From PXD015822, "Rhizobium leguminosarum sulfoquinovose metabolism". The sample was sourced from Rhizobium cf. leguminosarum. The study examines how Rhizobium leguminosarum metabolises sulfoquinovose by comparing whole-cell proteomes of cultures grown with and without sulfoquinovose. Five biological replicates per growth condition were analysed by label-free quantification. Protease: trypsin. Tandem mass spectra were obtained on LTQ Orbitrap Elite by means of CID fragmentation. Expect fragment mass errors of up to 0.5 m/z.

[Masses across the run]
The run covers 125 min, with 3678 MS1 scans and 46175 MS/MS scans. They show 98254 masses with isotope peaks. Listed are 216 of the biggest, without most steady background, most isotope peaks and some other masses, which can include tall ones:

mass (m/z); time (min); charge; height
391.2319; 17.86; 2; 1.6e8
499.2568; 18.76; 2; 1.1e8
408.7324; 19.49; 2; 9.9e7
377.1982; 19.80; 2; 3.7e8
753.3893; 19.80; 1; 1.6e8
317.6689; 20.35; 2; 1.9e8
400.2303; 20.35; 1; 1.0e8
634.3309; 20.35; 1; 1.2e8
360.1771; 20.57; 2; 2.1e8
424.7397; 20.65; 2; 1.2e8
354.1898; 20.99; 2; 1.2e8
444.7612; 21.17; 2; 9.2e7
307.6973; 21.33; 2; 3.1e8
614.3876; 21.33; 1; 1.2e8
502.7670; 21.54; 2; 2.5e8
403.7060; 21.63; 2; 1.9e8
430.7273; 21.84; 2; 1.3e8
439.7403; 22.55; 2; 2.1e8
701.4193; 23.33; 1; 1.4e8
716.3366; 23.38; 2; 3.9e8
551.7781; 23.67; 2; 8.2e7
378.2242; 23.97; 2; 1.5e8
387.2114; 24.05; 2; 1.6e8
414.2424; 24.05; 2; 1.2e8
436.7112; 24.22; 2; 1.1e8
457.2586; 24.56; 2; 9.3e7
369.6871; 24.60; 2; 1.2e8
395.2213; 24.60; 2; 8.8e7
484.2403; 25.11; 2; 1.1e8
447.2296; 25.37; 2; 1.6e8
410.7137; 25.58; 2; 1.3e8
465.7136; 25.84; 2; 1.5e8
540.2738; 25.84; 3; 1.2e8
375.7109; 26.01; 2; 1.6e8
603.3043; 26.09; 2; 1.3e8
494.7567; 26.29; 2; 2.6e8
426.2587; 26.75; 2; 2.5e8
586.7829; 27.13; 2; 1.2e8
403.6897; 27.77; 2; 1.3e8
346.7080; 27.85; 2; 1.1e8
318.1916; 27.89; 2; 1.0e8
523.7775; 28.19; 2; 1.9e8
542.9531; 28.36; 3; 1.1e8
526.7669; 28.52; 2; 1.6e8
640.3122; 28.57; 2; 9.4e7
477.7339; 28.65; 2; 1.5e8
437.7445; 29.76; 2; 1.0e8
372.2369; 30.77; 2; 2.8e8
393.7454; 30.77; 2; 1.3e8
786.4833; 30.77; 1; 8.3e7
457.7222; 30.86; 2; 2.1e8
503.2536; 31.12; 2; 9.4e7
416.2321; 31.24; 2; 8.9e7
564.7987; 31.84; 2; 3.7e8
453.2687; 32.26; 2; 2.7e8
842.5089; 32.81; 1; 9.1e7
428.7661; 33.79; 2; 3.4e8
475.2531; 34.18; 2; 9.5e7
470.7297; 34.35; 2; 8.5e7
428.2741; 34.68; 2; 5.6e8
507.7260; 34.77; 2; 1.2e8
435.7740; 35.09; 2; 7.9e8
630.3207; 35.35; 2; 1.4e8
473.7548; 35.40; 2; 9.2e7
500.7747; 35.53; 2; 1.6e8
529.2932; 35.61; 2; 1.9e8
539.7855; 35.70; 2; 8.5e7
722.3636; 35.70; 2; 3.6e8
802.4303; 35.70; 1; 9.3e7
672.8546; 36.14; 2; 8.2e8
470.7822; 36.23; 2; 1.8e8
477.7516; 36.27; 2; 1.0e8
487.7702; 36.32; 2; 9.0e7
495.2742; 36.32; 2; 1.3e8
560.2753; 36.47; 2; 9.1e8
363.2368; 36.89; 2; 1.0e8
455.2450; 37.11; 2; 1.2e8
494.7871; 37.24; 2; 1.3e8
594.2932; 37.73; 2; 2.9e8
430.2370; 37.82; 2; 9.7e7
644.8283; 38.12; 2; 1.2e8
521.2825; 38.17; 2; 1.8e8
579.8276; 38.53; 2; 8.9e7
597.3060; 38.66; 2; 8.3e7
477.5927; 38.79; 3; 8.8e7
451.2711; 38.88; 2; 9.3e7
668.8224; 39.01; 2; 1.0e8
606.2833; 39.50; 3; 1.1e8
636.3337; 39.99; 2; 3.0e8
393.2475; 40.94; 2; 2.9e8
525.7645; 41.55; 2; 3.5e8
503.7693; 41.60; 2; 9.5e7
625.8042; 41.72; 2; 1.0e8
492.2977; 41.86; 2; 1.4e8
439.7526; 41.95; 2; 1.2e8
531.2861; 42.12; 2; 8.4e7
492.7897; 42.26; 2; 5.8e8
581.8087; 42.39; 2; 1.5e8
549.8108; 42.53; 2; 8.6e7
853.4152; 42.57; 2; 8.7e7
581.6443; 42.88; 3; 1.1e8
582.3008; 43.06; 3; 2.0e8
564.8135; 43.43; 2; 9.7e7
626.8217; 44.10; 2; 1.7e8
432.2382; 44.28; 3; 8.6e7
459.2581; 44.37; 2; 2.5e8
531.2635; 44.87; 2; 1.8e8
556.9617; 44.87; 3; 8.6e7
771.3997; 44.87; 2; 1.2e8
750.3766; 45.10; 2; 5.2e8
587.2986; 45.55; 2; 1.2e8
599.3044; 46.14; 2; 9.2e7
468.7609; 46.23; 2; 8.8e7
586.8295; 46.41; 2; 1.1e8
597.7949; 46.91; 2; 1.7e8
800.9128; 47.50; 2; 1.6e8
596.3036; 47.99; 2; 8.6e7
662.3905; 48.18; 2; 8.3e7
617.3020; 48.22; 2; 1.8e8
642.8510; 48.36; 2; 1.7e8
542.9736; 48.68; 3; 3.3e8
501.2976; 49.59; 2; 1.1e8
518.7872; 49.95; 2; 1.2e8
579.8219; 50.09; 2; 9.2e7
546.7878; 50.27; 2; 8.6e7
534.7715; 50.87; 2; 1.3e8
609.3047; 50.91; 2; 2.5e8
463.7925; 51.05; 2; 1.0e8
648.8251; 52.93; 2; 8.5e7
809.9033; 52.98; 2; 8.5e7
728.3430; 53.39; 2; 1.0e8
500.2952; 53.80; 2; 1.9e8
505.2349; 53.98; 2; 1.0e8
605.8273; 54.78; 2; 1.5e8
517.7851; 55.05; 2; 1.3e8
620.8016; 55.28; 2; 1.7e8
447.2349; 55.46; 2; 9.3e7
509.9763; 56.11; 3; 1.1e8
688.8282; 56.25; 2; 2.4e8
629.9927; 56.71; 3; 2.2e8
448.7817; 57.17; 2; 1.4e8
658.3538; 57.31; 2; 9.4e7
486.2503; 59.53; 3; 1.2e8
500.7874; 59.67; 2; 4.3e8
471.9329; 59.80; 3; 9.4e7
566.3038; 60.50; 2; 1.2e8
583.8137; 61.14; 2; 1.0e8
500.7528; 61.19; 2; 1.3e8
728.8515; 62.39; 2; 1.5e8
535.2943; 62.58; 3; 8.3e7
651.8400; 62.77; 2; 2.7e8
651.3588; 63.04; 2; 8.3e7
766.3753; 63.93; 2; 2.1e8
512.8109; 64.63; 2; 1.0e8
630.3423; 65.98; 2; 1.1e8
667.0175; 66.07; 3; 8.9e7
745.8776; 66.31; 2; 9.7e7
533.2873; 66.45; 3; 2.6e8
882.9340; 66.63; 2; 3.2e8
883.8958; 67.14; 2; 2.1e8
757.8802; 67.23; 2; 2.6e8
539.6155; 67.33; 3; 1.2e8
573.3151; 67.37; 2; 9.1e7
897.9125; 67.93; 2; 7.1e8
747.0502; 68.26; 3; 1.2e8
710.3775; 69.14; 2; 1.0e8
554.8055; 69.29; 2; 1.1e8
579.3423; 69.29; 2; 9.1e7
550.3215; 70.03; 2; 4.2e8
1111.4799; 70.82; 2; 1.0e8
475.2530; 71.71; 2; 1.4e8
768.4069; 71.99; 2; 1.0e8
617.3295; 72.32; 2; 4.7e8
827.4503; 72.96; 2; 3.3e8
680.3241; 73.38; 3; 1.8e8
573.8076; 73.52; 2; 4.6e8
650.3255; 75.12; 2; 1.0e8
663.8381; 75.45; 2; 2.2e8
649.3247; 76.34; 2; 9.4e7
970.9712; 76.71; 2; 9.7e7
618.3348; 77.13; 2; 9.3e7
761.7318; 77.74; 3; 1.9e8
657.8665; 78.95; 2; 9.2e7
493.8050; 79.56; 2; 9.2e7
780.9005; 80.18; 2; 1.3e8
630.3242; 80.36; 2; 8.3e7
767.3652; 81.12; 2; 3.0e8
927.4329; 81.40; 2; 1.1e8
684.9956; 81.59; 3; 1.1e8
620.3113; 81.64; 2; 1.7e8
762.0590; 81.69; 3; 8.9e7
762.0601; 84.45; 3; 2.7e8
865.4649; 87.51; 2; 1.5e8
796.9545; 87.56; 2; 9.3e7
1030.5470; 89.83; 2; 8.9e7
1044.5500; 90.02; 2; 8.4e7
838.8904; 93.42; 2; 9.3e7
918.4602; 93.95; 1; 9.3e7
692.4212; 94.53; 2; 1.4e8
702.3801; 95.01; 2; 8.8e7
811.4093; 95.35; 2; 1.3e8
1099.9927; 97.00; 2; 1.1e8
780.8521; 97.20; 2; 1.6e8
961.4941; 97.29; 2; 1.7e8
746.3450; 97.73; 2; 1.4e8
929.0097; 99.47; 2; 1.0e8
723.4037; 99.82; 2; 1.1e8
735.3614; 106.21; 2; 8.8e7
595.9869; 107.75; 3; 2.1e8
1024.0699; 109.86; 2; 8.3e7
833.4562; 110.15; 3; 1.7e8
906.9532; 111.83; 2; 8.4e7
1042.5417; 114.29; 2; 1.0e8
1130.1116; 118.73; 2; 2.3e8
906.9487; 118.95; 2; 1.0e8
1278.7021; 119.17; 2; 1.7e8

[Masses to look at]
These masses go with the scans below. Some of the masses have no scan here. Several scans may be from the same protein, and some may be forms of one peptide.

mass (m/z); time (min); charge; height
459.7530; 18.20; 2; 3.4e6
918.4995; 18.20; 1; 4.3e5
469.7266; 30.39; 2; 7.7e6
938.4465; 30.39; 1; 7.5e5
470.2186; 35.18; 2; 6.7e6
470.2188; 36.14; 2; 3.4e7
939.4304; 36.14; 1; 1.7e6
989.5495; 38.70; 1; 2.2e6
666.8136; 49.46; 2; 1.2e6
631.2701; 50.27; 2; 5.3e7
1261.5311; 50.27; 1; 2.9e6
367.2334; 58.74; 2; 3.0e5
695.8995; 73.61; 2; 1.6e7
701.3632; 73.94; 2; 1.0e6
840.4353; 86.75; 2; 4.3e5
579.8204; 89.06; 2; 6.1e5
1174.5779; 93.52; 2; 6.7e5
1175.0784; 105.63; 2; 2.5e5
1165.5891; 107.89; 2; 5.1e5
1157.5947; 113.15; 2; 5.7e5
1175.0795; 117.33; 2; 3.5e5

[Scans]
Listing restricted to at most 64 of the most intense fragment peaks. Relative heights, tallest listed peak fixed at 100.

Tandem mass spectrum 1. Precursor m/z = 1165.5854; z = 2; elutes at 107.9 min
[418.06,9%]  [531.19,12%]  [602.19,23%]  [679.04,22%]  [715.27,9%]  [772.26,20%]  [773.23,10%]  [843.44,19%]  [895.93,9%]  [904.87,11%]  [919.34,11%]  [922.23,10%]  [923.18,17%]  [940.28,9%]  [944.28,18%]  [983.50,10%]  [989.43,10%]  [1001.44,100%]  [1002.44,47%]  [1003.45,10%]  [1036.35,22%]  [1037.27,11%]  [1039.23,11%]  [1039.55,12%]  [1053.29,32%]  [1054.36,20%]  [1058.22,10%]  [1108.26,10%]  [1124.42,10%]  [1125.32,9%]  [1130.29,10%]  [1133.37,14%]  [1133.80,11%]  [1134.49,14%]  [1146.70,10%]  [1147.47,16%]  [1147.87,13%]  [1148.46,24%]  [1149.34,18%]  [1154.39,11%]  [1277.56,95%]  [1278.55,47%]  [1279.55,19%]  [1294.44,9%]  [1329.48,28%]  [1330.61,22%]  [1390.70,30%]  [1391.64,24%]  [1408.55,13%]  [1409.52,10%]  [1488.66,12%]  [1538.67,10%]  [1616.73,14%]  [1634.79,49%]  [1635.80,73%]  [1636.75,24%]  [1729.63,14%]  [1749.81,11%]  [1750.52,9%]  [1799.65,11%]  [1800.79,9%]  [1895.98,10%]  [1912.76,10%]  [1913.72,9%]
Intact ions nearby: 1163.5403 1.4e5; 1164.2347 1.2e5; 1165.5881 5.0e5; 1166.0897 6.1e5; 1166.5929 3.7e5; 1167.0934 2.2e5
Hits:
- VGYDM(ox)NPFLLYGTAGLAIGDVK, tentative
- VGYDM(ox)NPFLLYGTAGLALGDVK, tentative
Protein: 22 kDa outer membrane protein (ropB, Q52866, Rhizobium leguminosarum)
Ions assigned for the first candidate: 418.06 (y4), 531.19 (y5), 602.19 (y6), 679.04 (b6-NH3), 715.27 (y7), 772.26 (y8), 773.23 (y8 M+1), 843.44 (y9), 922.23 (b8-H2O), 923.18 (b8-NH3), 940.28 (b8), 944.28 (y10), 1001.44 (y11), 1002.44 (y11 M+1), 1036.35 (b9-NH3), 1037.27 (b9-NH3 M+1), 1053.29 (b9), 1054.36 (b9 M+1), 1147.47 (y12-NH3), 1148.46 (b10-H2O), 1277.56 (y13), 1278.55 (y13 M+1), 1329.48 (b11), 1330.61 (b11 M+1), 1390.70 (y14), 1391.64 (y14 M+1), 1616.73 (y16-H2O), 1634.79 (y16), 1799.65 (b17), 1800.79 (b17 M+1), 1895.98 (y18), 1912.76 (b18), 1913.72 (b18 M+1)

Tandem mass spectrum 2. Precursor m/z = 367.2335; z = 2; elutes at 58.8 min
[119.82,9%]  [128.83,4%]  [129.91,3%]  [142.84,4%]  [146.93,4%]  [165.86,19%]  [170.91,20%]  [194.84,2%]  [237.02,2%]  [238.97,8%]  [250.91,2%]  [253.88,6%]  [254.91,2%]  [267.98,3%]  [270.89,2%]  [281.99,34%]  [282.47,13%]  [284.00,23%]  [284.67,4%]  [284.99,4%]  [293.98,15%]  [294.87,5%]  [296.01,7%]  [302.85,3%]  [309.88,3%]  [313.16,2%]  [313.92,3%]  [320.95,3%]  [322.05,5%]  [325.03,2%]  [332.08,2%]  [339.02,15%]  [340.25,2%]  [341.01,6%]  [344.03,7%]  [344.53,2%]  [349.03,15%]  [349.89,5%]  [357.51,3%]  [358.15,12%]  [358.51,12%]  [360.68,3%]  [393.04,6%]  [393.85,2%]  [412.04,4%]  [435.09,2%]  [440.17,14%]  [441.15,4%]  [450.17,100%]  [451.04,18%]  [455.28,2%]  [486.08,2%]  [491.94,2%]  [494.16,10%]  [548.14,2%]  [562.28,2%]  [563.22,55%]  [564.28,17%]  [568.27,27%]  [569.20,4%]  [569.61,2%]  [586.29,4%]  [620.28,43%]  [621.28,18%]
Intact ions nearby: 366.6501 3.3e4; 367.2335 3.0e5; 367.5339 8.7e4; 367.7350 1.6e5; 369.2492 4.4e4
Hits:
- LGIGVKF, confident
Protein: 22 kDa outer membrane protein (ropB, Q52866, Rhizobium leguminosarum)
Ions assigned: 119.82 (imm(F)), 165.86 (y1), 170.91 (b2), 281.99 (y5++), 284.00 (b3), 293.98 (y2), 341.01 (b4), 358.15 (p-H2O++), 393.04 (y3), 393.85 (y3 M+1), 440.17 (b5), 441.15 (b5 M+1), 450.17 (y4), 451.04 (y4 M+1), 563.22 (y5), 564.28 (y5 M+1), 568.27 (b6), 569.20 (b6 M+1), 620.28 (y6), 621.28 (y6 M+1)

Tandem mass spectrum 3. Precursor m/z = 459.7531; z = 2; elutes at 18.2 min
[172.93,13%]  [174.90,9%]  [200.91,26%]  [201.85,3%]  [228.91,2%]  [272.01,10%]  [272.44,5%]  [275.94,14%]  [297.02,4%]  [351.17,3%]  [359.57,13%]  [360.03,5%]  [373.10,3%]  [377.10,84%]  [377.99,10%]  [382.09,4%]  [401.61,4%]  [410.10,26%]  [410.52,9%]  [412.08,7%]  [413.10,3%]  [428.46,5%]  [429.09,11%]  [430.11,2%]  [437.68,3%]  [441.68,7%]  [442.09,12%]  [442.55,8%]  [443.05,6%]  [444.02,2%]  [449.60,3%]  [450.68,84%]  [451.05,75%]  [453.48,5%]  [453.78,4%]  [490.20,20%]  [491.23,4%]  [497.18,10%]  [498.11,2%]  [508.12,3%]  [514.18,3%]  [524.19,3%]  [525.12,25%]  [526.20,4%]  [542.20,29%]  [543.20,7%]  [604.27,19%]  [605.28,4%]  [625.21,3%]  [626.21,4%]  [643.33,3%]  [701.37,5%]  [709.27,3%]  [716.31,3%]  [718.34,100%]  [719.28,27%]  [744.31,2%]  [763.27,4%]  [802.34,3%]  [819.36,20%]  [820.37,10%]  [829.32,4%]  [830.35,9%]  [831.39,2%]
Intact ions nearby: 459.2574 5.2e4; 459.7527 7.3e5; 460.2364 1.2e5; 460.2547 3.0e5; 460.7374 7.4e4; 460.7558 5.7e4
Hits:
- VTNNITTR, confident
Protein: 22 kDa outer membrane protein (ropB, Q52866, Rhizobium leguminosarum)
Ions assigned: 172.93 (a2), 174.90 (y1), 200.91 (b2), 275.94 (y2), 297.02 (b3-H2O), 359.57 (y6++), 377.10 (y3), 377.99 (y3 M+1), 410.10 (y7++), 412.08 (b4-NH3), 413.10 (b4-NH3 M+1), 429.09 (b4), 430.11 (b4 M+1), 450.68 (p-H2O++), 490.20 (y4), 491.23 (y4 M+1), 514.18 (a5), 524.19 (b5-H2O), 525.12 (b5-NH3), 526.20 (b5-NH3 M+1), 542.20 (b5), 543.20 (b5 M+1), 604.27 (y5), 605.28 (y5 M+1), 625.21 (b6-H2O), 626.21 (b6-NH3), 643.33 (b6), 716.31 (a7), 718.34 (y6), 719.28 (y6 M+1), 744.31 (b7), 802.34 (y7-NH3), 819.36 (y7), 820.37 (y7 M+1)

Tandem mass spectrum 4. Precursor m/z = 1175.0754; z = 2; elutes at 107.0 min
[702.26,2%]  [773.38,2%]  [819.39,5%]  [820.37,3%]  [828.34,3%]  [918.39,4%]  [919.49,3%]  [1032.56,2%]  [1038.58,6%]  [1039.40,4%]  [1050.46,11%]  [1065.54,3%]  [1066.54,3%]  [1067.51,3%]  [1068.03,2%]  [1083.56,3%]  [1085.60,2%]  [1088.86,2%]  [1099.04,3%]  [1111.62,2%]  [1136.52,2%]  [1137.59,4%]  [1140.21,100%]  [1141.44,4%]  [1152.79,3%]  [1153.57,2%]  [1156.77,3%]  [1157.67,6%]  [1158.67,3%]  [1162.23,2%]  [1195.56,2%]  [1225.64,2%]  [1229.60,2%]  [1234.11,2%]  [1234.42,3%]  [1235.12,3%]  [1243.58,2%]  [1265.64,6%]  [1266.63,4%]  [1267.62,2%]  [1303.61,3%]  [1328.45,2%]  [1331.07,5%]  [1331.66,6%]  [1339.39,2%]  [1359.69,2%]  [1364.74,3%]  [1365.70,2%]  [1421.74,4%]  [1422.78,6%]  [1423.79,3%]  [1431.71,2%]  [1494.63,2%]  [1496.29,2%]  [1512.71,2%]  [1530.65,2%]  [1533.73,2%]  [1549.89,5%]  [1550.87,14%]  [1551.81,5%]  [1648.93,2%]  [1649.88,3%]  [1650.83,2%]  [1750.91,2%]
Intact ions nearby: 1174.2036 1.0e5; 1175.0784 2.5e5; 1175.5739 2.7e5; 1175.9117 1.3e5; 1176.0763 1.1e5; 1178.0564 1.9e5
Hits: unidentified

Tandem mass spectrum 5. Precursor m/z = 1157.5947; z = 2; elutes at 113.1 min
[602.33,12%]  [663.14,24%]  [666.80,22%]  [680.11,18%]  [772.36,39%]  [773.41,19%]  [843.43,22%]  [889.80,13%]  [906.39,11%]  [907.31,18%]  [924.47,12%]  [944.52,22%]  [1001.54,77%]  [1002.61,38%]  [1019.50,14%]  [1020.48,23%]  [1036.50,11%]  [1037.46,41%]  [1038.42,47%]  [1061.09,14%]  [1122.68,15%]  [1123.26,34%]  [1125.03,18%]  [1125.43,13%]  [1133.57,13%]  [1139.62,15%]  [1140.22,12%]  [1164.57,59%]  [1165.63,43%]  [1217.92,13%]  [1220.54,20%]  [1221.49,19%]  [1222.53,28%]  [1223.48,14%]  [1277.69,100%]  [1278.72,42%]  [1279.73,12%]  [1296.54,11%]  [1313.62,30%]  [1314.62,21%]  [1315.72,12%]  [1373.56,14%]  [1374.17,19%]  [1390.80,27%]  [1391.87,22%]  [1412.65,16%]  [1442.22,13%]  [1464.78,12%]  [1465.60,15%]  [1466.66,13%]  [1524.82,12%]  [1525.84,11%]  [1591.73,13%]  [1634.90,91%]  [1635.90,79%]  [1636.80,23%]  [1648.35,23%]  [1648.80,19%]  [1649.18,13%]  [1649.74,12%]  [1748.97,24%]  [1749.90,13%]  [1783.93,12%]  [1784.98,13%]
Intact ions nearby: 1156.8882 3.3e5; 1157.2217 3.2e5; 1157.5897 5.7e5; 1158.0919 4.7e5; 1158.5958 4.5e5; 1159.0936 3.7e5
Hits:
- VGYDMNPFLLYGTAGLAIGDVK, tentative
- VGYDMNPFLLYGTAGLALGDVK, tentative
Protein: 22 kDa outer membrane protein (ropB, Q52866, Rhizobium leguminosarum)
Ions assigned for the first candidate: 602.33 (y6), 663.14 (b6-NH3), 680.11 (b6), 772.36 (y8), 773.41 (y8 M+1), 843.43 (y9), 906.39 (b8-H2O), 907.31 (b8-NH3), 924.47 (b8), 944.52 (y10), 1001.54 (y11), 1002.61 (y11 M+1), 1019.50 (b9-H2O), 1020.48 (b9-NH3), 1037.46 (b9), 1133.57 (b10-NH3), 1164.57 (y12), 1165.63 (y12 M+1), 1277.69 (y13), 1278.72 (y13 M+1), 1296.54 (b11-NH3), 1313.62 (b11), 1314.62 (b11 M+1), 1390.80 (y14), 1391.87 (y14 M+1), 1634.90 (y16), 1635.90 (y16 M+1), 1748.97 (y17), 1749.90 (y17 M+1), 1783.93 (b17), 1784.98 (b17 M+1)

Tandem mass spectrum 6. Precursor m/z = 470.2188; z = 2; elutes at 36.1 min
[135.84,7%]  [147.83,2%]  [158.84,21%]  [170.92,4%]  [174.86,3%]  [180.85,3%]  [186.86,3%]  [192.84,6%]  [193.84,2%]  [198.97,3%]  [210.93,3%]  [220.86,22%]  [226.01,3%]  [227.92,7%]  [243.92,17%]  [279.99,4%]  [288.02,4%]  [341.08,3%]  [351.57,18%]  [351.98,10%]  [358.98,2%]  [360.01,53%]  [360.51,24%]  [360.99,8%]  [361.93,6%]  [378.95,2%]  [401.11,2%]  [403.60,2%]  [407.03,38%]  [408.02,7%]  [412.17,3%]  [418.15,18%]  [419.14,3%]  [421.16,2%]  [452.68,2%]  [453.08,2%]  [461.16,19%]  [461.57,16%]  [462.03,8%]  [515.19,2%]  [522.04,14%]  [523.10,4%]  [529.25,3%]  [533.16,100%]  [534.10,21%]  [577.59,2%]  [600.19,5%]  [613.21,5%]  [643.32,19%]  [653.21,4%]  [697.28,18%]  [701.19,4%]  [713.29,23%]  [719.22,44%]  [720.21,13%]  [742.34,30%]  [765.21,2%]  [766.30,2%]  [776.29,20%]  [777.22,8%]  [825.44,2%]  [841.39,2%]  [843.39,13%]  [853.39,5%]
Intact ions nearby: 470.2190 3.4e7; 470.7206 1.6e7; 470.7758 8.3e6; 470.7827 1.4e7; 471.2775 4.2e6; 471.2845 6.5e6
Hits:
- YGWN(deam)GSVR, confident
Protein: 22 kDa outer membrane protein (ropB, Q52866, Rhizobium leguminosarum)
Ions assigned: 158.84 (imm(W)), 174.86 (y1), 220.86 (b2), 360.01 (y6++), 401.11 (y4-NH3), 407.03 (b3), 408.02 (b3 M+1), 418.15 (y4), 419.14 (y4 M+1), 461.16 (p-H2O++), 515.19 (y5-H2O), 522.04 (b4), 523.10 (b4 M+1), 533.16 (y5), 534.10 (y5 M+1), 701.19 (y6-H2O), 719.22 (y6), 720.21 (y6 M+1), 765.21 (b7), 776.29 (y7), 777.22 (y7 M+1)

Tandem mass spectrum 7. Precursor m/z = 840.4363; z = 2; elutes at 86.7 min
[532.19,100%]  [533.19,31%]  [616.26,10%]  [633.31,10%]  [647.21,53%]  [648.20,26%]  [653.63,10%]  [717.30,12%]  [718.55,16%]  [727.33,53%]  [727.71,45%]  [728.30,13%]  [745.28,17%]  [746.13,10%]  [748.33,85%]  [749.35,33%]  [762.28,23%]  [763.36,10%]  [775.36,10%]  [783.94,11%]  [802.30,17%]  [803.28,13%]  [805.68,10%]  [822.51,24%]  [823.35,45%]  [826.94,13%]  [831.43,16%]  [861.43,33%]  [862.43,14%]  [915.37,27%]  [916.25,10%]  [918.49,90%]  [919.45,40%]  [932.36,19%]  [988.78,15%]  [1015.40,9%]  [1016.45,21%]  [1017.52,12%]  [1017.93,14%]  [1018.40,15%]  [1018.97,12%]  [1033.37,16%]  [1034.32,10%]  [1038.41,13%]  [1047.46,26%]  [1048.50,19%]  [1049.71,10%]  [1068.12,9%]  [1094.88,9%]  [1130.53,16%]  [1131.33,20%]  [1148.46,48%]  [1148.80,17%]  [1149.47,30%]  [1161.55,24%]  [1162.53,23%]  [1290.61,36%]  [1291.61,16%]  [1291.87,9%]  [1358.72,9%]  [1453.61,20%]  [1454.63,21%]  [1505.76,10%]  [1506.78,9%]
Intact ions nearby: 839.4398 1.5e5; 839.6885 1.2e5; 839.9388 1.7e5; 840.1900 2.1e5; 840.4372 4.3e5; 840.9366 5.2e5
Hits:
- LLYENEGLTDPLFR, confident
Protein: Nucleotidyl transferase AbiEii/AbiGii toxin family protein (BA011_40495, A0A1B1CKB5, Rhizobium leguminosarum)
Ions assigned: 532.19 (y4), 533.19 (y4 M+1), 616.26 (b5-NH3), 633.31 (b5), 647.21 (y5), 648.20 (y5 M+1), 727.33 (y12++), 745.28 (b6-NH3), 746.13 (b6-NH3 M+1), 748.33 (y6), 749.35 (y6 M+1), 762.28 (b6), 763.36 (b6 M+1), 783.94 (y13++), 802.30 (b7-NH3), 831.43 (p-H2O++), 861.43 (y7), 862.43 (y7 M+1), 915.37 (b8-NH3), 916.25 (b8-NH3 M+1), 918.49 (y8), 919.45 (y8 M+1), 932.36 (b8), 1015.40 (b9-H2O), 1016.45 (b9-NH3), 1017.52 (b9-NH3 M+1), 1033.37 (b9), 1034.32 (b9 M+1), 1047.46 (y9), 1048.50 (y9 M+1), 1130.53 (b10-H2O), 1148.46 (b10), 1161.55 (y10), 1290.61 (y11), 1291.61 (y11 M+1), 1358.72 (b12), 1453.61 (y12), 1454.63 (y12 M+1), 1505.76 (b13), 1506.78 (b13 M+1)

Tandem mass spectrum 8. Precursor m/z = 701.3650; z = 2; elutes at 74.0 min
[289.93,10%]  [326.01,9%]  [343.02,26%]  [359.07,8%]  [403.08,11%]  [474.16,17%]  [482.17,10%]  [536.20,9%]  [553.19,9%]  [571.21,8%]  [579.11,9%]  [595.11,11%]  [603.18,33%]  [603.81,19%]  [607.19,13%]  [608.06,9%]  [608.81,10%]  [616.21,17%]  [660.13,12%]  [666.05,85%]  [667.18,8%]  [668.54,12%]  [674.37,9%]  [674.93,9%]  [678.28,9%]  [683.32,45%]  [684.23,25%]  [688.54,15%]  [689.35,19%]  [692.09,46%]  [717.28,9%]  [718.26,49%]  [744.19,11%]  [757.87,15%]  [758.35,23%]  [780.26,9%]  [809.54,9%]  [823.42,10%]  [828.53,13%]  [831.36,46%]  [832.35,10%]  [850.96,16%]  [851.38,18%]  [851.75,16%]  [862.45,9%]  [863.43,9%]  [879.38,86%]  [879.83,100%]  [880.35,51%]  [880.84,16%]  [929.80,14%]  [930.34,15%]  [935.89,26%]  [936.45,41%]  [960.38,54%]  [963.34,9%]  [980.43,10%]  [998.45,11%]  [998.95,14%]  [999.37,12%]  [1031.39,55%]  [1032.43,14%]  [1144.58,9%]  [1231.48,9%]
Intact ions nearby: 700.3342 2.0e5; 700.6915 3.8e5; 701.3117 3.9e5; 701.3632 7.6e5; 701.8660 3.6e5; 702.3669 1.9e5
Hits:
- VASLAEIDEALDR, confident
Protein: a variant or close relative of Nucleotidyl transferase AbiEii/AbiGii toxin family protein (BA011_40495, A0A1B1CKB5, Rhizobium leguminosarum)
Ions assigned: 289.93 (y2), 403.08 (y3), 474.16 (y4), 553.19 (b6-H2O), 571.21 (b6), 603.18 (y5), 616.21 (y11++), 692.09 (p-H2O++), 718.26 (y6), 831.36 (y7), 832.35 (y7 M+1), 960.38 (y8), 999.37 (b10), 1031.39 (y9), 1032.43 (y9 M+1), 1144.58 (y10), 1231.48 (y11)

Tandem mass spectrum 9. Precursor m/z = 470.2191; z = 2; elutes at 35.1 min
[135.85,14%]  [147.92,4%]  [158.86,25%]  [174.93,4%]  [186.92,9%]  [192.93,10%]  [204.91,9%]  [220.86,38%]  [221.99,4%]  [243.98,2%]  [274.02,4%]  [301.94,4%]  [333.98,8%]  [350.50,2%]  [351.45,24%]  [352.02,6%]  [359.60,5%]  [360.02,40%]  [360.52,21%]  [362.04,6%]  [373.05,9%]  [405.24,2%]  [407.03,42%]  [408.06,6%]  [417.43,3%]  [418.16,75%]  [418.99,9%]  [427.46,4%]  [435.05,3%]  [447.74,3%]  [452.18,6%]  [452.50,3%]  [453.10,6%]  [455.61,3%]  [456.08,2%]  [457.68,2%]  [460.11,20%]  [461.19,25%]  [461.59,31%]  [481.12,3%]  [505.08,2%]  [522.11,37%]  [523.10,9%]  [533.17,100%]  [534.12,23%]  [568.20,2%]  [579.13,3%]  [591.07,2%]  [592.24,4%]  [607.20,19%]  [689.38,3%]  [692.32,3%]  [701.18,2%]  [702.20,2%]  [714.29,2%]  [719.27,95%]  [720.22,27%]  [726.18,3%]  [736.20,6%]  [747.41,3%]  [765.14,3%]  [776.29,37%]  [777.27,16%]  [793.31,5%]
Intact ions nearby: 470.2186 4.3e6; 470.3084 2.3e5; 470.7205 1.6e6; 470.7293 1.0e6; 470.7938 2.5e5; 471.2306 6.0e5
The same precursor as scan 6. Recurring here: that scan's b2, b3, b4, y4, y5, y6, y6++ and y7.
Hits:
- YGWN(deam)GSVR, confident
Protein: 22 kDa outer membrane protein (ropB, Q52866, Rhizobium leguminosarum)
Ions assigned: 192.93 (a2), 220.86 (b2), 274.02 (y2), 360.02 (y6++), 407.03 (b3), 408.06 (b3 M+1), 418.16 (y4), 418.99 (y4 M+1), 461.59 (p-H2O++), 505.08 (b4-NH3), 522.11 (b4), 523.10 (b4 M+1), 533.17 (y5), 534.12 (y5 M+1), 579.13 (b5), 701.18 (y6-H2O), 702.20 (y6-NH3), 719.27 (y6), 720.22 (y6 M+1), 776.29 (y7), 777.27 (y7 M+1)

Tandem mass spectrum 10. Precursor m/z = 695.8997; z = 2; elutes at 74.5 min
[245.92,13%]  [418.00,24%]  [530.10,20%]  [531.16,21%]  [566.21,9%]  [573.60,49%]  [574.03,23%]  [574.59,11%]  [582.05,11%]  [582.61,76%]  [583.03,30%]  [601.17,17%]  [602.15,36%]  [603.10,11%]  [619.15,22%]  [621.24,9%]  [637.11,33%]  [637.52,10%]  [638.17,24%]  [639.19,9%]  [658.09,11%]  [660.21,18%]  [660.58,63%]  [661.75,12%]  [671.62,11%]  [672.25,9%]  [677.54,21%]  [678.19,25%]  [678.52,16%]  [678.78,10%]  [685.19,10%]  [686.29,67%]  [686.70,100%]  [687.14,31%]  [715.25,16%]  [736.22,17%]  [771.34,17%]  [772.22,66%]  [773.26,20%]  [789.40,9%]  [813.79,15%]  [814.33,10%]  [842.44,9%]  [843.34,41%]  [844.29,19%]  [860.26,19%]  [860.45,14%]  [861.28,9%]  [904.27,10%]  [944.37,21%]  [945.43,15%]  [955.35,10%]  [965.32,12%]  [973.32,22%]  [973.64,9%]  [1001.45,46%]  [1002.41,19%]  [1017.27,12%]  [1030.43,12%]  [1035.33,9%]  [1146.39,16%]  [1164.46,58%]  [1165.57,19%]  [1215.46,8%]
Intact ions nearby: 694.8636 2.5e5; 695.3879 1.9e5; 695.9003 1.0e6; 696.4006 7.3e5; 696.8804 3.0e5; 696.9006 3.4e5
Hits:
- LLYGTAGLAIGDVK, tentative
- LLYGTAGLALGDVK, tentative
Protein: 22 kDa outer membrane protein (ropB, Q52866, Rhizobium leguminosarum)
Ions assigned for the first candidate: 245.92 (y2), 418.00 (y4), 530.10 (b5-H2O), 531.16 (y5), 582.61 (y12++), 601.17 (b6-H2O), 602.15 (y6), 603.10 (y6 M+1), 619.15 (b6), 686.70 (p-H2O++), 715.25 (y7), 771.34 (b8-H2O), 772.22 (y8), 773.26 (y8 M+1), 789.40 (b8), 843.34 (y9), 844.29 (y9 M+1), 860.26 (b9), 944.37 (y10), 945.43 (y10 M+1), 955.35 (b10-H2O), 973.32 (b10), 1001.45 (y11), 1002.41 (y11 M+1), 1030.43 (b11), 1164.46 (y12), 1165.57 (y12 M+1)

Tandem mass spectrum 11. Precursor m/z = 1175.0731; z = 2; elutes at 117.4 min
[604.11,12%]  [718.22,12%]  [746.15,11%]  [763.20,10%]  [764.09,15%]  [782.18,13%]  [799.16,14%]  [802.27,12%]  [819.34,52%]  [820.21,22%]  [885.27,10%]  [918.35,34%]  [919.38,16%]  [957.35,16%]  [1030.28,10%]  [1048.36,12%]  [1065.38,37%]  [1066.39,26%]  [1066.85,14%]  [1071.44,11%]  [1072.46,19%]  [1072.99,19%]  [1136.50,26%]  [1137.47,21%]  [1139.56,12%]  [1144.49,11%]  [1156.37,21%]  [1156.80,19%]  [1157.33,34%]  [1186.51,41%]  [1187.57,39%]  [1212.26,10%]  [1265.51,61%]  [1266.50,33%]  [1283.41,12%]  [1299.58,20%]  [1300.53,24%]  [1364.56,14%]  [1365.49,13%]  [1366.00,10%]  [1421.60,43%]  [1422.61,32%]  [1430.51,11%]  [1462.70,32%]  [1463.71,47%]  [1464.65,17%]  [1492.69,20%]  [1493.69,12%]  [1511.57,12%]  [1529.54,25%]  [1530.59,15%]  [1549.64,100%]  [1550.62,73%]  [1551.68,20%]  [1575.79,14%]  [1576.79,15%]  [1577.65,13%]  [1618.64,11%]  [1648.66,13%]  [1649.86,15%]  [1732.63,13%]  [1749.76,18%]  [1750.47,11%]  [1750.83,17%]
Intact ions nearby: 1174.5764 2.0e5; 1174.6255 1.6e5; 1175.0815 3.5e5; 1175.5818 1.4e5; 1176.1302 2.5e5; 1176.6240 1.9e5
Hits:
- TNYGYTVGAGVEAFVTNNITTR isolated at M+1, fairly confident
Protein: a variant or close relative of 22 kDa outer membrane protein (ropB, Q52866, Rhizobium leguminosarum)
Ions assigned: 604.11 (y5), 718.22 (y6), 782.18 (b7-NH3), 799.16 (b7), 802.27 (y7-NH3), 819.34 (y7), 820.21 (y7 M+1), 918.35 (y8), 919.38 (y8 M+1), 1065.38 (y9), 1066.85 (y20++), 1136.50 (y10), 1137.47 (y10 M+1), 1265.51 (y11), 1266.50 (y11 M+1), 1283.41 (b13), 1364.56 (y12), 1365.49 (y12 M+1), 1421.60 (y13), 1422.61 (y13 M+1), 1430.51 (b14), 1492.69 (y14), 1493.69 (y14 M+1), 1511.57 (b15-H2O), 1529.54 (b15), 1530.59 (b15 M+1), 1549.64 (y15), 1550.62 (y15 M+1), 1648.66 (y16), 1649.86 (y16 M+1), 1749.76 (y17)

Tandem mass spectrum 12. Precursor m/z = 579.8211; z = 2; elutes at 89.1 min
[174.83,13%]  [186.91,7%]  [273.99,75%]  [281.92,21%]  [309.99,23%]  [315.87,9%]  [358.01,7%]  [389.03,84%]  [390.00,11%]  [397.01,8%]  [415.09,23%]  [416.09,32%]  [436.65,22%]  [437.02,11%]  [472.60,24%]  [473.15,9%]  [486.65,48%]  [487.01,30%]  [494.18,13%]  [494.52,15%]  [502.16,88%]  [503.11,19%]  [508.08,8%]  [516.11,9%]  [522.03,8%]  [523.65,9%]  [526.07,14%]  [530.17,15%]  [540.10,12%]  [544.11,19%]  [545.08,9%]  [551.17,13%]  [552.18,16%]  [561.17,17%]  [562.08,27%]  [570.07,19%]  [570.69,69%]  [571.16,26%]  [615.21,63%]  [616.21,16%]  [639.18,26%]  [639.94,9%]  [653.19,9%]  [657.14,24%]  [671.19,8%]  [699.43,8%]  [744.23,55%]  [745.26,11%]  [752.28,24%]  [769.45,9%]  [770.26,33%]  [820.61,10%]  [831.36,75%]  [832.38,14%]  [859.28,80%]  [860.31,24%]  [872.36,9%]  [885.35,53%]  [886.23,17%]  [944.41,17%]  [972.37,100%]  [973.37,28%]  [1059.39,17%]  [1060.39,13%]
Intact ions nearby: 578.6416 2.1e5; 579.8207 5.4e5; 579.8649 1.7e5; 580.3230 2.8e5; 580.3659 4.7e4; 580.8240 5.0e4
Hits:
- VSLDELLDVR, confident
Protein: Nucleotidyl transferase AbiEii/AbiGii toxin family protein (BA011_40495, A0A1B1CKB5, Rhizobium leguminosarum)
Ions assigned: 174.83 (y1), 186.91 (b2), 273.99 (y2), 389.03 (y3), 390.00 (y3 M+1), 397.01 (b4-H2O), 415.09 (b4), 486.65 (y8++), 502.16 (y4), 503.11 (y4 M+1), 516.11 (a5), 526.07 (b5-H2O), 530.17 (y9++), 544.11 (b5), 545.08 (b5 M+1), 570.69 (p-H2O++), 615.21 (y5), 616.21 (y5 M+1), 639.18 (b6-H2O), 657.14 (b6), 744.23 (y6), 745.26 (y6 M+1), 752.28 (b7-H2O), 770.26 (b7), 859.28 (y7), 860.31 (y7 M+1), 885.35 (b8), 886.23 (b8 M+1), 972.37 (y8), 973.37 (y8 M+1), 1059.39 (y9), 1060.39 (y9 M+1)

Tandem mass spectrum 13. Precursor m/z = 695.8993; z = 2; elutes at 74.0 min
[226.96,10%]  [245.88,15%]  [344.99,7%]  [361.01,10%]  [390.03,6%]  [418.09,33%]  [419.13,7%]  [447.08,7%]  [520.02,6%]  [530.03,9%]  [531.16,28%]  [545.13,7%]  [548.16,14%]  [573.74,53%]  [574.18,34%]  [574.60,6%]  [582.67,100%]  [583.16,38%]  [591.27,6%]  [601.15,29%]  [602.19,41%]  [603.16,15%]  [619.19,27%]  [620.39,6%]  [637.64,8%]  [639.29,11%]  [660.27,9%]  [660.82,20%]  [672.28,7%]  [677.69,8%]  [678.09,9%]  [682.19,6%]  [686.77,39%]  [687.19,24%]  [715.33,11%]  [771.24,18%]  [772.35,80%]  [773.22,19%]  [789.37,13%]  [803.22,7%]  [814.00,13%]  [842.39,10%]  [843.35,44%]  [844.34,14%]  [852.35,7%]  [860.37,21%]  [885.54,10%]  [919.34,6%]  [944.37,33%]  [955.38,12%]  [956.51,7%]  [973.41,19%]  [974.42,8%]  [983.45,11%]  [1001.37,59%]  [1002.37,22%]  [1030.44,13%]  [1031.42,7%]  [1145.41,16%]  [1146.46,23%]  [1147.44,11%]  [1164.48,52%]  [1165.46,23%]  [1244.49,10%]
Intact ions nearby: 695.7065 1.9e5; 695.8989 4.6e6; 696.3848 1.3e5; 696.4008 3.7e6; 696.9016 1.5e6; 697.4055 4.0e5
Hits:
- LLYGTAGLAIGDVK, tentative
- LLYGTAGLALGDVK, tentative
Protein: 22 kDa outer membrane protein (ropB, Q52866, Rhizobium leguminosarum)
Ions assigned for the first candidate: 226.96 (b2), 361.01 (y3), 390.03 (b3), 418.09 (y4), 447.08 (b4), 520.02 (a5), 531.16 (y5), 548.16 (b5), 582.67 (y12++), 591.27 (a6), 601.15 (b6-H2O), 602.19 (y6), 603.16 (y6 M+1), 619.19 (b6), 639.29 (y13++), 686.77 (p-H2O++), 715.33 (y7), 771.24 (b8-H2O), 772.35 (y8), 773.22 (y8 M+1), 789.37 (b8), 842.39 (b9-H2O), 843.35 (y9), 844.34 (y9 M+1), 860.37 (b9), 944.37 (y10), 955.38 (b10-H2O), 956.51 (b10-H2O M+1), 973.41 (b10), 974.42 (b10 M+1), 983.45 (y11-H2O), 1001.37 (y11), 1002.37 (y11 M+1), 1030.44 (b11), 1031.42 (b11 M+1), 1145.41 (b12), 1146.46 (y12-H2O), 1164.48 (y12), 1165.46 (y12 M+1), 1244.49 (b13)

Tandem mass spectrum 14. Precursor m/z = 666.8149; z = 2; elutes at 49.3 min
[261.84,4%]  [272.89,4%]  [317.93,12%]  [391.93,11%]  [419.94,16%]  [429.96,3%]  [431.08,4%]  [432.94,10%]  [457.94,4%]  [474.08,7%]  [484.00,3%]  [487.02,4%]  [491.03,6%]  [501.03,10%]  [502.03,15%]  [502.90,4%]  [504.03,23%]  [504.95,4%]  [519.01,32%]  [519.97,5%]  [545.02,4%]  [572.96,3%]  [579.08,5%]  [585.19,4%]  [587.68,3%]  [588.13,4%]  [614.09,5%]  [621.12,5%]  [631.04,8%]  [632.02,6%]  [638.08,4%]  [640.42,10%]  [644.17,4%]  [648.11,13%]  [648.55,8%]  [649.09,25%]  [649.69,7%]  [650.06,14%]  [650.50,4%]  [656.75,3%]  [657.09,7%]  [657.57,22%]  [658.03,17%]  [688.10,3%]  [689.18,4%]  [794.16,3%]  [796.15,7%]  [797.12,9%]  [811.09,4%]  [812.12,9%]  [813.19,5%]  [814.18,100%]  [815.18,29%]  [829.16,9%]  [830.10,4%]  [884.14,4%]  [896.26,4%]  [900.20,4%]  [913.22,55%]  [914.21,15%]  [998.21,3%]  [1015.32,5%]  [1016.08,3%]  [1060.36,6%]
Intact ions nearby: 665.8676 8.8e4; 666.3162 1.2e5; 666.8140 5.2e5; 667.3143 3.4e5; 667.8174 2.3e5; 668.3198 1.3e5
Hits: unidentified

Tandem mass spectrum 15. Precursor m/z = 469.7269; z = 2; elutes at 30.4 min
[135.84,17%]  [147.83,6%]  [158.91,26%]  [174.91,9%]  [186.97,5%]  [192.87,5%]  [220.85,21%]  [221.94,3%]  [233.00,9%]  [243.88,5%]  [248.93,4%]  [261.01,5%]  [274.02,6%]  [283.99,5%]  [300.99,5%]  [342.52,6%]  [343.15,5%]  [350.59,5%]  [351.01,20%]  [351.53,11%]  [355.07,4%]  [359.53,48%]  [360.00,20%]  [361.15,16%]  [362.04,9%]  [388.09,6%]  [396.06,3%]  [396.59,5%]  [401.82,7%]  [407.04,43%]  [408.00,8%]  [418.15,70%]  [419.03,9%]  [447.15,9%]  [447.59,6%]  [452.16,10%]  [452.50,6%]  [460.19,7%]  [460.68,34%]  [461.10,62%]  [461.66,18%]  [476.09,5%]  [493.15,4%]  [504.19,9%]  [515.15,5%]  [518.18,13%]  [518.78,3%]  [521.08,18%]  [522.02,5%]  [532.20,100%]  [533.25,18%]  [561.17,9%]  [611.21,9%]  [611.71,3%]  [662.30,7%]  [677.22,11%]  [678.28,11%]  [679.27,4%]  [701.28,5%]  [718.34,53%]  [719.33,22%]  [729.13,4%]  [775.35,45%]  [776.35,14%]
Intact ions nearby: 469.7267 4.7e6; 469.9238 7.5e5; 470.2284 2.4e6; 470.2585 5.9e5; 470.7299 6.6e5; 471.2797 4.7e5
Relative to scan 6, this peptide measures about 0.98 Da lighter. Shared peaks include that scan's b2, b3, y1, y4 and y6++.
Hits:
- YGWNGSVR, confident
Protein: 22 kDa outer membrane protein (ropB, Q52866, Rhizobium leguminosarum)
Ions assigned: 158.91 (imm(W)), 174.91 (y1), 220.85 (b2), 274.02 (y2), 343.15 (y3-H2O), 359.53 (y6++), 407.04 (b3), 408.00 (b3 M+1), 418.15 (y4), 419.03 (y4 M+1), 461.10 (p-H2O++), 493.15 (a4), 504.19 (b4-NH3), 515.15 (y5-NH3), 521.08 (b4), 522.02 (b4 M+1), 532.20 (y5), 533.25 (y5 M+1), 561.17 (b5-NH3), 701.28 (y6-NH3), 718.34 (y6), 719.33 (y6 M+1), 775.35 (y7), 776.35 (y7 M+1)

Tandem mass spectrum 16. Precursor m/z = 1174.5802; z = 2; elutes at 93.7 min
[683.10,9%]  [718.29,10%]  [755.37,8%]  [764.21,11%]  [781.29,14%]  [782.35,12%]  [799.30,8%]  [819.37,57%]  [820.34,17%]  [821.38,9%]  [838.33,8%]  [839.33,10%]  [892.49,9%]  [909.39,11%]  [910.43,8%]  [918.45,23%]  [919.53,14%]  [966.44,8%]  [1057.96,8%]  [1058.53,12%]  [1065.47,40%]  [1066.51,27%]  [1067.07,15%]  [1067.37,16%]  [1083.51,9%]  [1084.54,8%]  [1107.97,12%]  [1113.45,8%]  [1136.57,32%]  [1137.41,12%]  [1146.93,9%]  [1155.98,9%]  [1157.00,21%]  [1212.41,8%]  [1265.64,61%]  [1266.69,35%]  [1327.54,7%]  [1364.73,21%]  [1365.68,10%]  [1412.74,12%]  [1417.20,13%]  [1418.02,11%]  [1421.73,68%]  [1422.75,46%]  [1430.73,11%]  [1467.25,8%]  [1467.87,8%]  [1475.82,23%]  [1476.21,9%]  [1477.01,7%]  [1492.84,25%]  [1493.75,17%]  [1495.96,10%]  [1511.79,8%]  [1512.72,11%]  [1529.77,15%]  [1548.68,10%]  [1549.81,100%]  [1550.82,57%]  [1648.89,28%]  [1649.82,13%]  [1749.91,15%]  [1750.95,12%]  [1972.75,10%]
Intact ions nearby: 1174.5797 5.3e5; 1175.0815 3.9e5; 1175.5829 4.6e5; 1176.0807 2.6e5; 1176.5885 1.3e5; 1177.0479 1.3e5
Hits:
- TNYGYTVGAGVEAFVTNNITTR, confident
Protein: a variant or close relative of 22 kDa outer membrane protein (ropB, Q52866, Rhizobium leguminosarum)
Ions assigned: 683.10 (y12++), 718.29 (y6), 781.29 (b7-H2O), 799.30 (b7), 819.37 (y7), 820.34 (y7 M+1), 838.33 (b8-H2O), 839.33 (b8-NH3), 909.39 (b9-H2O), 918.45 (y8), 919.53 (y8 M+1), 966.44 (b10-H2O), 1065.47 (y9), 1067.07 (y20++), 1083.51 (b11), 1084.54 (b11 M+1), 1136.57 (y10), 1137.41 (y10 M+1), 1212.41 (b12), 1265.64 (y11), 1266.69 (y11 M+1), 1364.73 (y12), 1365.68 (y12 M+1), 1412.74 (b14-H2O), 1421.73 (y13), 1422.75 (y13 M+1), 1430.73 (b14), 1492.84 (y14), 1493.75 (y14 M+1), 1511.79 (b15-H2O), 1512.72 (b15-NH3), 1529.77 (b15), 1549.81 (y15), 1550.82 (y15 M+1), 1648.89 (y16), 1649.82 (y16 M+1), 1749.91 (y17), 1750.95 (y17 M+1)

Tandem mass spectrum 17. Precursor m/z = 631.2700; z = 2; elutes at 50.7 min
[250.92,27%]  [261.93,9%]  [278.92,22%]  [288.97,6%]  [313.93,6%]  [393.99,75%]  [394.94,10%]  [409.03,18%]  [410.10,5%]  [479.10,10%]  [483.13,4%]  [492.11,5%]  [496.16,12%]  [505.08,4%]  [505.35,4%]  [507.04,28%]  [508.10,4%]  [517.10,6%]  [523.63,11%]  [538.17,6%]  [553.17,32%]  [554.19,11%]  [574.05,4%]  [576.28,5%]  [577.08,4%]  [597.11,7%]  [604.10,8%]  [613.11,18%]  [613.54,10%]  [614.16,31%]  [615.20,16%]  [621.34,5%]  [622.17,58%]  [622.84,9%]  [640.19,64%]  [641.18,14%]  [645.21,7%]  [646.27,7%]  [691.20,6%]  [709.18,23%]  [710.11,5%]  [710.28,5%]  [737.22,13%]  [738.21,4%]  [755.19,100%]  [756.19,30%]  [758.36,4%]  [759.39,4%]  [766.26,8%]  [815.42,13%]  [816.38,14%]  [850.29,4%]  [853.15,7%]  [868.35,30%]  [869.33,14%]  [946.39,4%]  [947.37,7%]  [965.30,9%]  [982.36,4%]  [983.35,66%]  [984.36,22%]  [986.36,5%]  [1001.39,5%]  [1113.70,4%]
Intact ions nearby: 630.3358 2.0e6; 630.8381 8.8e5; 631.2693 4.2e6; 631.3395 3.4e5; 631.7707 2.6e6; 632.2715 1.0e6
Hits:
- DYDLDSGSFSR, confident
Protein: 22 kDa outer membrane protein (ropB, Q52866, Rhizobium leguminosarum)
Ions assigned: 250.92 (a2), 261.93 (y2 or b2-NH3), 278.92 (b2), 393.99 (b3), 394.94 (b3 M+1), 409.03 (y3), 410.10 (y3 M+1), 479.10 (a4 or y4-NH3), 492.11 (y9++), 496.16 (y4), 507.04 (b4), 508.10 (b4 M+1), 553.17 (y5), 554.19 (y5 M+1), 604.10 (b5-H2O), 640.19 (y6), 641.18 (y6 M+1), 691.20 (b6-H2O), 709.18 (b6), 710.11 (b6 M+1), 737.22 (y7-H2O), 755.19 (y7), 756.19 (y7 M+1), 766.26 (b7), 850.29 (y8-H2O), 853.15 (b8), 868.35 (y8), 869.33 (y8 M+1), 965.30 (y9-H2O), 982.36 (b9-H2O), 983.35 (y9), 984.36 (y9 M+1)

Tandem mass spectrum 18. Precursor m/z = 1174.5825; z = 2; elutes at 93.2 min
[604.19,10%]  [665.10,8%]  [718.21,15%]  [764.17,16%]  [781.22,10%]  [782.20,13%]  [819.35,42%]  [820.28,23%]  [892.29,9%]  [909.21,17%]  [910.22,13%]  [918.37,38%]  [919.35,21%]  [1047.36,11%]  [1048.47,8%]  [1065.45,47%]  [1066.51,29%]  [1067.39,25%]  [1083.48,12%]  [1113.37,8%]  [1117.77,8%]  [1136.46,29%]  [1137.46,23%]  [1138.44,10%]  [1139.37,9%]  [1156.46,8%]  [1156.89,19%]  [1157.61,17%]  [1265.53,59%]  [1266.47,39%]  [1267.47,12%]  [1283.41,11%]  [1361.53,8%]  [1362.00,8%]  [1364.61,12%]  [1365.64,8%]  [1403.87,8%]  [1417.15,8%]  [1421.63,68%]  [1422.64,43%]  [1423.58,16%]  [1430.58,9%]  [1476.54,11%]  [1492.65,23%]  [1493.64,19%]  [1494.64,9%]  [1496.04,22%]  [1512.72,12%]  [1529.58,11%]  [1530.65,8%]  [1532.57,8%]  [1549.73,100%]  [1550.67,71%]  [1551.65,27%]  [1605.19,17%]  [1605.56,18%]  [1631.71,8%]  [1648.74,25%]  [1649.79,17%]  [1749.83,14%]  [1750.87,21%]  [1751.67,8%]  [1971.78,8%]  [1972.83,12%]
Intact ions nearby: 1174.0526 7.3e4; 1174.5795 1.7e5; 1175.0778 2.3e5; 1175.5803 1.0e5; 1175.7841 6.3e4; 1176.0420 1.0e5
The same precursor as scan 16. The peaks in common include scan 16's y10, y11, y12, y13, y14, y15, y16 and y17.
Hits:
- TNYGYTVGAGVEAFVTNNITTR, confident
Protein: a variant or close relative of 22 kDa outer membrane protein (ropB, Q52866, Rhizobium leguminosarum)
Ions assigned: 604.19 (y5), 718.21 (y6), 781.22 (b7-H2O), 782.20 (b7-NH3), 819.35 (y7), 820.28 (y7 M+1), 909.21 (b9-H2O), 918.37 (y8), 919.35 (y8 M+1), 1047.36 (y9-H2O), 1065.45 (y9), 1066.51 (y9 M+1), 1083.48 (b11), 1136.46 (y10), 1137.46 (y10 M+1), 1265.53 (y11), 1266.47 (y11 M+1), 1283.41 (b13), 1364.61 (y12), 1365.64 (y12 M+1), 1421.63 (y13), 1422.64 (y13 M+1), 1430.58 (b14), 1492.65 (y14), 1493.64 (y14 M+1), 1529.58 (b15), 1530.65 (b15 M+1), 1532.57 (y15-NH3), 1549.73 (y15), 1550.67 (y15 M+1), 1631.71 (y16-NH3), 1648.74 (y16), 1649.79 (y16 M+1), 1749.83 (y17), 1971.78 (b19), 1972.83 (b19 M+1)

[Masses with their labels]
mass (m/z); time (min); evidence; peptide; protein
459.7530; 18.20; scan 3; VTNNITTR; ropB
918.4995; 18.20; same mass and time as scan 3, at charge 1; VTNNITTR; ropB
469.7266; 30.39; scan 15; YGWNGSVR; ropB
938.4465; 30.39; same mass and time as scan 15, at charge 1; YGWNGSVR; ropB
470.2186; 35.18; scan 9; YGWN(deam)GSVR; ropB
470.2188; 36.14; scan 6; YGWN(deam)GSVR; ropB
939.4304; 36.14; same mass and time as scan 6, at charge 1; YGWN(deam)GSVR; ropB
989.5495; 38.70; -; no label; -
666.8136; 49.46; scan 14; no label; -
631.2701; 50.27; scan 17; DYDLDSGSFSR; ropB
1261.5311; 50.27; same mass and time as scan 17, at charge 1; DYDLDSGSFSR; ropB
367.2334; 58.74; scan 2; LGIGVKF; ropB
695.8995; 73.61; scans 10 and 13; LLYGTAGLAIGDVK (I or L uncertain); ropB
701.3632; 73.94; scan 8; VASLAEIDEALDR; a variant or close relative of Nucleotidyl transferase AbiEii/AbiGii toxin family protein (A0A1B1CKB5)
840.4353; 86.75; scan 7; LLYENEGLTDPLFR; Nucleotidyl transferase AbiEii/AbiGii toxin family protein (A0A1B1CKB5)
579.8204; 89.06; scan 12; VSLDELLDVR; Nucleotidyl transferase AbiEii/AbiGii toxin family protein (A0A1B1CKB5)
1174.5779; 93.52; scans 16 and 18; TNYGYTVGAGVEAFVTNNITTR; a variant or close relative of ropB
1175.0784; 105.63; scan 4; no label; -
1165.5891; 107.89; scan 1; VGYDM(ox)NPFLLYGTAGLAIGDVK (I or L uncertain); ropB
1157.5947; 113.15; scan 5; VGYDMNPFLLYGTAGLAIGDVK (I or L uncertain); ropB
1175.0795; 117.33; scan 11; TNYGYTVGAGVEAFVTNNITTR isolated at M+1; a variant or close relative of ropB

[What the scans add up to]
- Scans 1, 2, 3, 5, 6, 9, 10, 11, 13, 15, 16, 17 and 18: 7 peptides of 22 kDa outer membrane protein (ropB, Q52866, Rhizobium leguminosarum) or of its close relatives.
- Scans 7, 8 and 12: 3 peptides of Nucleotidyl transferase AbiEii/AbiGii toxin family protein (BA011_40495, A0A1B1CKB5, Rhizobium leguminosarum) or of its close relatives.